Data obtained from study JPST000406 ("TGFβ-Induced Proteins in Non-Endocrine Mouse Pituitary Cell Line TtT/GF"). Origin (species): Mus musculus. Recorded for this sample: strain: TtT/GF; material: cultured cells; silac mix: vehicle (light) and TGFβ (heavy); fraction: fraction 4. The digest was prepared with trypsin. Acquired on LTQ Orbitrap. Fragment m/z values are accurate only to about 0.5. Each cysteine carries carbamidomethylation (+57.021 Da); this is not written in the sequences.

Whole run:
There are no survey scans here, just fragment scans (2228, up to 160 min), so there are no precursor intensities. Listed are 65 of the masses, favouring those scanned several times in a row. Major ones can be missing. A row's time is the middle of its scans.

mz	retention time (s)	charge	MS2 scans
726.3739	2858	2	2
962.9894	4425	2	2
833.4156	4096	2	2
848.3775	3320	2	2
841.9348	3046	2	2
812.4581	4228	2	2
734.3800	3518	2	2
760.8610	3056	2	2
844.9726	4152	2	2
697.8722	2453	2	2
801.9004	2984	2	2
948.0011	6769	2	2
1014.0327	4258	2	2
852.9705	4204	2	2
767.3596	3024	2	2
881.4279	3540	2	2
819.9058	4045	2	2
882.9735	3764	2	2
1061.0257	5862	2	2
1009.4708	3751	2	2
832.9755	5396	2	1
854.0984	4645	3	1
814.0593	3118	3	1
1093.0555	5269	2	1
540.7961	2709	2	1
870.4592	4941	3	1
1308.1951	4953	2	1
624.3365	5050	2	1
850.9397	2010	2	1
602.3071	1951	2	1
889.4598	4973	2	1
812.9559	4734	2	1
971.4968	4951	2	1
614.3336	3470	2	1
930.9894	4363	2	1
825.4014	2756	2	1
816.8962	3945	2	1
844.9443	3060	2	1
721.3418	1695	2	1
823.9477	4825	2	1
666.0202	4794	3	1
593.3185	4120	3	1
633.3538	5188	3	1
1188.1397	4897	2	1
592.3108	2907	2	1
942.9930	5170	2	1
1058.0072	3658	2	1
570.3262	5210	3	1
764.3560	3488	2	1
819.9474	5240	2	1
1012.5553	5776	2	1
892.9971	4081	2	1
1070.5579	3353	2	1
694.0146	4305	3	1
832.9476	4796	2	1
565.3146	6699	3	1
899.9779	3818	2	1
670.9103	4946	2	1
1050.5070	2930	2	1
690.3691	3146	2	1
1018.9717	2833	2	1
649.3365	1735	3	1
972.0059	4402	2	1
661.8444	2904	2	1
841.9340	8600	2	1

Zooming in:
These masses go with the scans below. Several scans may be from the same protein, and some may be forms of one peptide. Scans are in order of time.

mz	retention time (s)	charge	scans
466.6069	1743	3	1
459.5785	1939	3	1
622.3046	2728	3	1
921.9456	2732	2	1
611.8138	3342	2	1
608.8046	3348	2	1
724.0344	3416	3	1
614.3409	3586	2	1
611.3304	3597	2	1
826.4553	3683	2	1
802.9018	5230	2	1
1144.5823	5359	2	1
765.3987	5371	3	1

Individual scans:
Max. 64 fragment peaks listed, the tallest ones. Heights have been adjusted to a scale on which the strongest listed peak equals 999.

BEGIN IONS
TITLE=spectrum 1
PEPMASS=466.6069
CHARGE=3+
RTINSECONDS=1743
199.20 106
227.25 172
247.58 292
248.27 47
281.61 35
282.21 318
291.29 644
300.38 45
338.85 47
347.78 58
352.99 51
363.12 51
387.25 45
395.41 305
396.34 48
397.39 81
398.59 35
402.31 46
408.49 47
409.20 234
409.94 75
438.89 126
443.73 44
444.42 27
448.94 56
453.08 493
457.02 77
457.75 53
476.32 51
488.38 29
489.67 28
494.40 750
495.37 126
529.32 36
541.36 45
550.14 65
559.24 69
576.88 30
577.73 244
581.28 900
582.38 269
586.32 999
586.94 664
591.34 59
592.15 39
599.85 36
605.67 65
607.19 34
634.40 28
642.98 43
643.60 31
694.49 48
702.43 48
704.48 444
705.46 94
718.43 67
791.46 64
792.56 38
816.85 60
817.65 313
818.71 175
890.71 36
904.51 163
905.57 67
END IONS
Identified fragments:
* 199.20 = a2 or y3^2+
* 227.25 = b2
* 247.58 = y4^2+
* 282.21 = y2
* 291.29 = y5^2+
* 347.78 = y6^2+
* 397.39 = y3 or y7^2+
* 409.20 = b7^2+
* 453.08 = b8^2+
* 494.40 = y4
* 495.37 = y4 iso1
* 581.28 = y5
* 582.38 = y5 iso1
* 586.32 = y10^2+
* 642.98 = y11^2+
* 694.49 = y6
* 704.48 = b6
* 705.46 = b6 iso1
* 817.65 = b7
* 818.71 = b7 iso1
* 904.51 = b8
* 905.57 = b8 iso1
Candidate: LIDK[Label:13C(6)]EVISPDTR[Label:13C(6)]
P(correct): 99%
From: NADH-cytochrome b5 reductase 3 (Cyb5r3, Q9DCN2)

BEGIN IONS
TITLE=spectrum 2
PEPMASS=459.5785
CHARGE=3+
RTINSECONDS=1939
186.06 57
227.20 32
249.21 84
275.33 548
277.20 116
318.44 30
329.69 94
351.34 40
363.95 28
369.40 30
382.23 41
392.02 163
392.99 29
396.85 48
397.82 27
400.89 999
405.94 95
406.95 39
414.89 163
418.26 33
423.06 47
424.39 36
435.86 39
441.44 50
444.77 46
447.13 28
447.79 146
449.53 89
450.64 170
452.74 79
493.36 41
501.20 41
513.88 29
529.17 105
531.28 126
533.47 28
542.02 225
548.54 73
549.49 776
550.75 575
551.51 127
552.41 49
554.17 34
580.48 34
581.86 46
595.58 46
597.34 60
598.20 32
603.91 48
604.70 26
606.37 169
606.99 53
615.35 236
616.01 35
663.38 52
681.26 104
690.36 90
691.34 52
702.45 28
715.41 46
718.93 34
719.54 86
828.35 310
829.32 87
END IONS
Identified fragments:
* 249.21 = a2
* 275.33 = y5^2+
* 277.20 = b2
* 329.69 = b5^2+ or y9^3+
* 351.34 = y3
* 392.02 = b3
* 392.99 = b3 iso1
* 405.94 = b7-H2O^2+
* 414.89 = b7^2+
* 493.36 = y9^2+
* 513.88 = b9^2+
* 529.17 = b4
* 542.02 = y10-H2O^2+
* 549.49 = y5
* 550.75 = y10^2+
* 606.37 = y11-H2O^2+
* 615.35 = y11^2+
* 715.41 = b6
* 719.54 = y7
* 828.35 = b7
* 829.32 = b7 iso1
Candidate: FEDHEGLPTVVK[Label:13C(6)]
P(correct): 99%
From: Cysteine--tRNA ligase, cytoplasmic (Cars1, Q9ER72)

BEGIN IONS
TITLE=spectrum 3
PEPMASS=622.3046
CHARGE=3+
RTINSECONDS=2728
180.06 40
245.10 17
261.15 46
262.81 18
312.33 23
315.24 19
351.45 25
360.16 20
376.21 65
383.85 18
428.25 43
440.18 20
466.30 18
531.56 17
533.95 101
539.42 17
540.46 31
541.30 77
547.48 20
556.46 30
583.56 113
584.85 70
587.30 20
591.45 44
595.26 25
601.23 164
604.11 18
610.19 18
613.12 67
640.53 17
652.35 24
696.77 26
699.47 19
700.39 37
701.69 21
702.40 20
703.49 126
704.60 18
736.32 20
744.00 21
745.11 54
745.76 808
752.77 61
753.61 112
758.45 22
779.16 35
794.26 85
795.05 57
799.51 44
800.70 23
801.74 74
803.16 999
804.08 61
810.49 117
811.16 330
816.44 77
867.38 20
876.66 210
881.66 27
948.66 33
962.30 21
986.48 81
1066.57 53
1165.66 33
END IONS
Identified fragments:
* 261.15 = b2
* 351.45 = y3
* 376.21 = b3
* 533.95 = y9^2+
* 541.30 = b10-H2O^2+
* 583.56 = y10^2+
* 745.76 = y13^2+
* 794.26 = y14-H2O^2+ or y14-NH3^2+
* 799.51 = b7
* 800.70 = b7 iso1
* 803.16 = y14^2+
* 876.66 = y15^2+
* 1066.57 = y9
* 1165.66 = y10
Candidate: IM[Oxidation]DPNIVGNEHYDVAR[Label:13C(6)]
P(correct): 98%
From: ATP synthase F(1) complex catalytic subunit beta, mitochondrial (Atp5f1b, P56480)

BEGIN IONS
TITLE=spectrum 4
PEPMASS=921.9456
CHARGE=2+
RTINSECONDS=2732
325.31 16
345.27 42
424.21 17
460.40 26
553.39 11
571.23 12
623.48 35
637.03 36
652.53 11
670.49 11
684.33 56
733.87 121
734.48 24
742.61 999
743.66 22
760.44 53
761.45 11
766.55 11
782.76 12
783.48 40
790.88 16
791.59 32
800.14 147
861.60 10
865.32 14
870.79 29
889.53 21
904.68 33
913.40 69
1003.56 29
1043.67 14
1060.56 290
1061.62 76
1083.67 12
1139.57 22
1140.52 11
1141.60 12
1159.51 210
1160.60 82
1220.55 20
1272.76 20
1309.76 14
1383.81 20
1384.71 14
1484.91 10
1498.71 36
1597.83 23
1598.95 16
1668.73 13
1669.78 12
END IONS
Identified fragments:
* 345.27 = y3
* 460.40 = y4
* 623.48 = y5
* 637.03 = y11^2+
* 684.33 = b6
* 742.61 = y13^2+
* 760.44 = y6
* 761.45 = y6 iso1
* 783.48 = b7
* 800.14 = y14^2+
* 889.53 = y7
* 1003.56 = y8
* 1060.56 = y9
* 1061.62 = y9 iso1
* 1083.67 = b10
* 1141.60 = y10-H2O
* 1159.51 = y10
* 1160.60 = y10 iso1
* 1220.55 = b11
* 1272.76 = y11
* 1383.81 = b12
* 1384.71 = b12 iso1
* 1498.71 = b13
* 1597.83 = b14
* 1598.95 = b14 iso1
Candidate: IMDPNIVGNEHYDVAR
P(correct): 99%
From: ATP synthase F(1) complex catalytic subunit beta, mitochondrial (Atp5f1b, P56480)

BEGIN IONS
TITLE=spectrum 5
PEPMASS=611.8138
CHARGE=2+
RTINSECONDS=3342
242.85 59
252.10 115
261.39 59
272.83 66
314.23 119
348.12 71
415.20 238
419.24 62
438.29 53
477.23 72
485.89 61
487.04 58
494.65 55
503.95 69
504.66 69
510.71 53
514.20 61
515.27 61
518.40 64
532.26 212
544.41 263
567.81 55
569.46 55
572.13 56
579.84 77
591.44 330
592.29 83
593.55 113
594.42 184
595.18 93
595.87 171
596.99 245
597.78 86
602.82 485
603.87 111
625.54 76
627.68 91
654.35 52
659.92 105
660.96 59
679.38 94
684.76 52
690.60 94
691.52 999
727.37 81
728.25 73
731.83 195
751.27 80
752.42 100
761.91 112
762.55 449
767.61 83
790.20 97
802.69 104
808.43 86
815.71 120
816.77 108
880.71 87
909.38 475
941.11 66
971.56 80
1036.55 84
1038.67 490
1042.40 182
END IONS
Identified fragments:
* 252.10 = y2
* 314.23 = b3
* 415.20 = y3
* 514.20 = b5-H2O
* 532.26 = b5
* 544.41 = y4
* 602.82 = parent-H2O^2+
* 679.38 = b6
* 691.52 = y5
* 762.55 = y6
* 808.43 = b7
* 909.38 = y7
* 971.56 = b8
* 1038.67 = y8
* 1042.40 = b9
Candidate: IAEFAFEYAR[Label:13C(6)]
P(correct): 99%
From: Isocitrate dehydrogenase [NAD] subunit alpha, mitochondrial (Idh3a, Q9D6R2)

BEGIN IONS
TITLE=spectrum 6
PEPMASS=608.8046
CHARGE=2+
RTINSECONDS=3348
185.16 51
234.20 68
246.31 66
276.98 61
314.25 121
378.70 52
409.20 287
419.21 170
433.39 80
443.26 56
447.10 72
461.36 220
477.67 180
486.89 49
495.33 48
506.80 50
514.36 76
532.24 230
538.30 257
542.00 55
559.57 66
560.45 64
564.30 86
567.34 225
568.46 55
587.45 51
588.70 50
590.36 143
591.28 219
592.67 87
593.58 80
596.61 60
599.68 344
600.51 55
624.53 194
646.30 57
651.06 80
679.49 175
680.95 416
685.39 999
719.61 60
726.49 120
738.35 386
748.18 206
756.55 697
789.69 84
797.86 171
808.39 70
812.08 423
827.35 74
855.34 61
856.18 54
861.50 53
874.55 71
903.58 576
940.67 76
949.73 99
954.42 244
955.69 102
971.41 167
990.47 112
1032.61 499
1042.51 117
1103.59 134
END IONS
Relative to scan 5, this peptide measures about 6.02 Da lighter. Shared peaks include that scan's b3, b5, b6, b7, b8 and b9. Shifted by that mass: that scan's y2 to 246.31, y3 to 409.20, y4 to 538.30, y5 to 685.39, y6 to 756.55.
Identified fragments:
* 185.16 = b2
* 246.31 = y2
* 314.25 = b3
* 378.70 = y6^2+
* 409.20 = y3
* 433.39 = a4
* 443.26 = b4-H2O
* 461.36 = b4
* 514.36 = b5-H2O
* 532.24 = b5
* 538.30 = y4
* 599.68 = parent-H2O^2+
* 679.49 = b6
* 685.39 = y5
* 756.55 = y6
* 808.39 = b7
* 903.58 = y7
* 971.41 = b8
* 1032.61 = y8
* 1042.51 = b9
* 1103.59 = y9
Candidate: IAEFAFEYAR
P(correct): 99%
From: Isocitrate dehydrogenase [NAD] subunit alpha, mitochondrial (Idh3a, Q9D6R2)

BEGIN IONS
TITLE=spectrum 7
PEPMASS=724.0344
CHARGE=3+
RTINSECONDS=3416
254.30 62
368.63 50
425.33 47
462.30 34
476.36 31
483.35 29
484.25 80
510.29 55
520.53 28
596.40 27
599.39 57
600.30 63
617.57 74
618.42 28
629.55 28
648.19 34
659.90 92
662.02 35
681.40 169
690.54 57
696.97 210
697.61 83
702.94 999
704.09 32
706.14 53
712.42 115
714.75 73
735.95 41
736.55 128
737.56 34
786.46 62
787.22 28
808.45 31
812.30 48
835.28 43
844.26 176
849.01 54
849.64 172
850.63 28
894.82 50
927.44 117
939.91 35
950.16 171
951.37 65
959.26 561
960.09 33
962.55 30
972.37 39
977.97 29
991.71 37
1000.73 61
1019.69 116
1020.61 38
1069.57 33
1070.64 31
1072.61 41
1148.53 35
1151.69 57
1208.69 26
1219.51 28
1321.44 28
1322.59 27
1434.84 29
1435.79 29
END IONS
Identified fragments:
* 254.30 = y2
* 425.33 = y7^2+
* 476.36 = b8^2+
* 520.53 = b4
* 599.39 = y5
* 681.40 = y18^3+
* 690.54 = b6
* 736.55 = y6
* 737.56 = y6 iso1
* 844.26 = b15^2+
* 849.64 = y7
* 850.63 = y7 iso1
* 950.16 = b17-H2O^2+
* 959.26 = b17^2+
* 1019.69 = y9
* 1020.61 = y9 iso1
* 1151.69 = b10
* 1208.69 = b11
* 1434.84 = b13
* 1435.79 = b13 iso1
Candidate: ER[Label:13C(6)]VEAVNM[Oxidation]AEGIIHDTETK[Label:13C(6)]
P(correct): 99%
From: Stress-70 protein, mitochondrial (Hspa9, P38647)

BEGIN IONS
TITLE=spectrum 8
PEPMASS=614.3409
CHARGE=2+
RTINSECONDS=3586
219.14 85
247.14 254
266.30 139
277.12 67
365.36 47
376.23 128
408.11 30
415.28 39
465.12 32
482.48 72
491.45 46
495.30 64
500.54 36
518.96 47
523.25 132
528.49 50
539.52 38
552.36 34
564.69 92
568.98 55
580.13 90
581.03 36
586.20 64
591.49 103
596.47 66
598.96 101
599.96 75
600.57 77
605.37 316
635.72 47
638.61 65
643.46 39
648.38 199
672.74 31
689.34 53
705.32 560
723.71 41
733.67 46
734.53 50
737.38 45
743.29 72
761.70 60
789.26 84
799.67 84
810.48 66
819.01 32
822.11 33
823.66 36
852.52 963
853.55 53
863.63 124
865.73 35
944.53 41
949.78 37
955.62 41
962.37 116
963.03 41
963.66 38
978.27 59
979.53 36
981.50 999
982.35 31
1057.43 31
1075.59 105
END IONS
Identified fragments:
* 219.14 = a2
* 247.14 = b2
* 266.30 = y2
* 365.36 = y3
* 376.23 = b3
* 495.30 = a4
* 523.25 = b4
* 564.69 = y10^2+
* 580.13 = b5
* 581.03 = b5 iso1
* 591.49 = y5
* 605.37 = parent-H2O^2+
* 648.38 = y6
* 705.32 = y7
* 734.53 = b7
* 852.52 = y8
* 853.55 = y8 iso1
* 863.63 = b8
* 944.53 = b9-H2O
* 962.37 = b9
* 963.66 = y9-H2O
* 981.50 = y9
* 982.35 = y9 iso1
* 1075.59 = b10
Candidate: VFEFGGPEVLK[Label:13C(6)]
P(correct): 99%
From: Quinone oxidoreductase (Cryz, P47199)

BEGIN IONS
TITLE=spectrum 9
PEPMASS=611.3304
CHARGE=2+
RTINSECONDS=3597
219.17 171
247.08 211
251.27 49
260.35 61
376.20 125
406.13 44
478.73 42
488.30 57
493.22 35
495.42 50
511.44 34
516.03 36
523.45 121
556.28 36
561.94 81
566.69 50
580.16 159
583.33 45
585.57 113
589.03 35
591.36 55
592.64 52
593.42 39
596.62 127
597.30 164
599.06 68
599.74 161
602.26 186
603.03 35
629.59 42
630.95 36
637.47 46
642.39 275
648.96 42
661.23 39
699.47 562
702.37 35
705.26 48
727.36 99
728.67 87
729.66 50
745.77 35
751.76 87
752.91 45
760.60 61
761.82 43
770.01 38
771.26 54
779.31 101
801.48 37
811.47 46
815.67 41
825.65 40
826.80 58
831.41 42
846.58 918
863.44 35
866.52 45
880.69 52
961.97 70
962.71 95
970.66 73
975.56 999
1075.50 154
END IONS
Compared with scan 8, this peptide measures about 6.02 Da lighter. Recurring here: scan 8's b2, b3, b4, b5, b8, b9 and b10. Shifted by that mass: that scan's y2 to 260.35, y5 to 585.57, y6 to 642.39, y7 to 699.47, y8 to 846.58.
Identified fragments:
* 219.17 = a2
* 247.08 = b2
* 260.35 = y2
* 376.20 = b3
* 488.30 = y4
* 495.42 = a4
* 523.45 = b4
* 561.94 = y10^2+
* 580.16 = b5
* 585.57 = y5
* 602.26 = parent-H2O^2+
* 637.47 = b6
* 642.39 = y6
* 699.47 = y7
* 846.58 = y8
* 863.44 = b8
* 962.71 = b9
* 975.56 = y9
* 1075.50 = b10
Candidate: VFEFGGPEVLK
P(correct): 99%
From: Quinone oxidoreductase (Cryz, P47199)

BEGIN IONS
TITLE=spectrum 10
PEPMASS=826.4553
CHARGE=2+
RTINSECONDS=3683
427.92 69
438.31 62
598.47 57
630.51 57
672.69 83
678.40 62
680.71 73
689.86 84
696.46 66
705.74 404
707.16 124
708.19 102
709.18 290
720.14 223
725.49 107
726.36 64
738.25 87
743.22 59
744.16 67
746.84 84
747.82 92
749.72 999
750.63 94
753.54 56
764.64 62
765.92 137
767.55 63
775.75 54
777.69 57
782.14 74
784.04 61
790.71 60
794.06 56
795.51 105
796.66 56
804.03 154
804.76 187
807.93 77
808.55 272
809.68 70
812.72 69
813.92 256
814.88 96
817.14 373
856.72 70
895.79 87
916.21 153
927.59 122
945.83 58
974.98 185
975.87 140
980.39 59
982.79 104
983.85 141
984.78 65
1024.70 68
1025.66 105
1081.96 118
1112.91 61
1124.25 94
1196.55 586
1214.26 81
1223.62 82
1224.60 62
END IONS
Identified fragments:
* 725.49 = b7
* 726.36 = b7 iso1
* 767.55 = y7-H2O
* 817.14 = parent-H2O^2+
* 856.72 = y8
* 927.59 = y9
* 1196.55 = y12
Candidate: VINEPTAAALAYGLDK[Label:13C(6)]
P(correct): 35%
Alternative assignments: other, probability 65%
From: Stress-70 protein, mitochondrial (Hspa9, P38647), if the peptide is right

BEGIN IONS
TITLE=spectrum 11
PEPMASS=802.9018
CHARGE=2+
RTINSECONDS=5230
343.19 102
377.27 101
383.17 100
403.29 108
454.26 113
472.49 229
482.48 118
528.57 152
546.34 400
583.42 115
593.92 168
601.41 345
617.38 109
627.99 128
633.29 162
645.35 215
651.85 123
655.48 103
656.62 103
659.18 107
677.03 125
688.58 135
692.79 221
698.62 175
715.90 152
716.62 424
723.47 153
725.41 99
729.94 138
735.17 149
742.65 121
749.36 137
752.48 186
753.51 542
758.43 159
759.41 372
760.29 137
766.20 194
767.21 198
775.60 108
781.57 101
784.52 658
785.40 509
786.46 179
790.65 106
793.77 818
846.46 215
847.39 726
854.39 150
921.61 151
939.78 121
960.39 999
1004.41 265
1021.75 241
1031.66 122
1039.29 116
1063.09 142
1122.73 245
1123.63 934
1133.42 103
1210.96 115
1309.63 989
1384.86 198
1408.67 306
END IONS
Identified fragments:
* 454.26 = a4 or y4-H2O
* 482.48 = b4
* 583.42 = y5-H2O
* 601.41 = y5
* 617.38 = a5
* 645.35 = b5
* 655.48 = y10^2+
* 716.62 = y6
* 753.51 = y12^2+
* 758.43 = b6
* 793.77 = parent-H2O^2+
* 847.39 = y7
* 960.39 = y8
* 1004.41 = b8
* 1123.63 = y9
* 1133.42 = b9
* 1309.63 = y10
* 1408.67 = y11
Candidate: VPVWYIMDEFGSR[Label:13C(6)]
P(correct): 99%
From: Tubulin--tyrosine ligase-like protein 12 (Ttll12, Q3UDE2)

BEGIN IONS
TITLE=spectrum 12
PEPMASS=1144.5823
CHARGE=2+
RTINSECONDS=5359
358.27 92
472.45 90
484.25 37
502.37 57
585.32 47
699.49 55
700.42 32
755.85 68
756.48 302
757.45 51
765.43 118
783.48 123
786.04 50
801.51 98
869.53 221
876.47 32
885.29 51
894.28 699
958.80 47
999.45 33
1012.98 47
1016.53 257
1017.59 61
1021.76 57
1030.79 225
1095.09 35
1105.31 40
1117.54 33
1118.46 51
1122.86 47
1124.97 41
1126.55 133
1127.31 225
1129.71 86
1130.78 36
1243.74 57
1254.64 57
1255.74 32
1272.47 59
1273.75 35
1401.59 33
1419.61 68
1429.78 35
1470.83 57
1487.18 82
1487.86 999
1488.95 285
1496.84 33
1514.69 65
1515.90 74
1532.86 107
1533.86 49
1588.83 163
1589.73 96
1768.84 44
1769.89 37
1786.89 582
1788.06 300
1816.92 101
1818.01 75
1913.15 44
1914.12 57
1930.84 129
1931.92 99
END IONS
Identified fragments:
* 358.27 = y3
* 472.45 = y4
* 484.25 = b5-H2O
* 502.37 = b5
* 585.32 = y5
* 699.49 = y6
* 756.48 = y7
* 757.45 = y7 iso1
* 783.48 = b8-H2O
* 786.04 = y14-H2O^2+
* 801.51 = b8
* 869.53 = y8
* 894.28 = y16^2+
* 958.80 = y17^2+
* 999.45 = y9-NH3
* 1016.53 = y9
* 1030.79 = y19^2+
* 1095.09 = y20^2+
* 1129.71 = y10
* 1130.78 = y10 iso1
* 1243.74 = y11
* 1254.64 = b12-H2O
* 1272.47 = b12
* 1401.59 = b13-H2O
* 1419.61 = b13
* 1470.83 = y13-NH3
* 1487.86 = y13
* 1488.95 = y13 iso1
* 1514.69 = b14-H2O
* 1515.90 = b14-NH3
* 1532.86 = b14
* 1533.86 = b14 iso1
* 1588.83 = y14
* 1768.84 = y16-H2O
* 1786.89 = y16
* 1788.06 = y16 iso1
* 1816.92 = b17
* 1818.01 = b17 iso1
* 1913.15 = b18-H2O
* 1914.12 = b18-NH3
* 1930.84 = b18
* 1931.92 = b18 iso1
Candidate: VEGSEPTTPFNLFIGNLNPNK
P(correct): 99%
From: Nucleolin (Ncl, P09405)

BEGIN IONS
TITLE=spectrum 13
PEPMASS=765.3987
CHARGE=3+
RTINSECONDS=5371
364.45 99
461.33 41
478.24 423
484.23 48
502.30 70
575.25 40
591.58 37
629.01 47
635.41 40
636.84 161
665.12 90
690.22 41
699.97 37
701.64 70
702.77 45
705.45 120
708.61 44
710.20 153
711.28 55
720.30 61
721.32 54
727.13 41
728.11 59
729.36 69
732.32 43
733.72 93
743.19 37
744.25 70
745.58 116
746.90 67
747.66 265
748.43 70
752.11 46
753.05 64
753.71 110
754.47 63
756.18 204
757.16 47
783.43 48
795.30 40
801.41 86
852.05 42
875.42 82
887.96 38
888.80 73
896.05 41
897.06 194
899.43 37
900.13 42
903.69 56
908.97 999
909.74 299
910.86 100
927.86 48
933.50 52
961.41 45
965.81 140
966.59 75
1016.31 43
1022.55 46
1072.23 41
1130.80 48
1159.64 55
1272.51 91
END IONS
Compared with scan 12, this peptide measures about 6.02 Da heavier. Shared peaks include scan 12's b5, b8 and b12. Shifted by that mass: that scan's y3 to 364.45, y4 to 478.24, y5 to 591.58, y6 to 705.45, y8 to 875.42.
Identified fragments:
* 364.45 = y3
* 461.33 = y4-NH3
* 478.24 = y4
* 484.23 = b5-H2O
* 502.30 = b5
* 591.58 = y5
* 636.84 = b12^2+
* 705.45 = y6
* 710.20 = b13^2+
* 745.58 = y7-NH3
* 747.66 = y13^2+
* 783.43 = b8-H2O
* 801.41 = b8
* 875.42 = y8
* 897.06 = y16^2+
* 908.97 = b17^2+
* 965.81 = b18^2+
* 1022.55 = y9
* 1159.64 = b11
* 1272.51 = b12
Candidate: VEGSEPTTPFNLFIGNLNPNK[Label:13C(6)]
P(correct): 99%
From: Nucleolin (Ncl, P09405)

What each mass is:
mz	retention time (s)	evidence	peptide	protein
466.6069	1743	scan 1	LIDK[Label:13C(6)]EVISPDTR[Label:13C(6)]	Cyb5r3
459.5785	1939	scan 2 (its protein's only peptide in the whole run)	FEDHEGLPTVVK[Label:13C(6)]	Cars1 (rests on one peptide)
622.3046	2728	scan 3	IM[Oxidation]DPNIVGNEHYDVAR[Label:13C(6)]	Atp5f1b
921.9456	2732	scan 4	IMDPNIVGNEHYDVAR	Atp5f1b
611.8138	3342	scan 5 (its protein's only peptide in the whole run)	IAEFAFEYAR[Label:13C(6)]	Idh3a (rests on one peptide)
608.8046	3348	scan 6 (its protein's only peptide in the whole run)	IAEFAFEYAR	Idh3a (rests on one peptide)
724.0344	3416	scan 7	ER[Label:13C(6)]VEAVNM[Oxidation]AEGIIHDTETK[Label:13C(6)]	Hspa9
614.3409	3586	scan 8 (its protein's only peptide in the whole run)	VFEFGGPEVLK[Label:13C(6)]	Cryz (rests on one peptide)
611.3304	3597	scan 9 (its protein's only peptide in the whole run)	VFEFGGPEVLK	Cryz (rests on one peptide)
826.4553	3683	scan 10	VINEPTAAALAYGLDK[Label:13C(6)] (only a guess)	Hspa9, if the peptide is right
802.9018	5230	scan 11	VPVWYIMDEFGSR[Label:13C(6)]	Ttll12
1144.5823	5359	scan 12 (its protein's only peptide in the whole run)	VEGSEPTTPFNLFIGNLNPNK	Ncl (rests on one peptide)
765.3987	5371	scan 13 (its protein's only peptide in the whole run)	VEGSEPTTPFNLFIGNLNPNK[Label:13C(6)]	Ncl (rests on one peptide)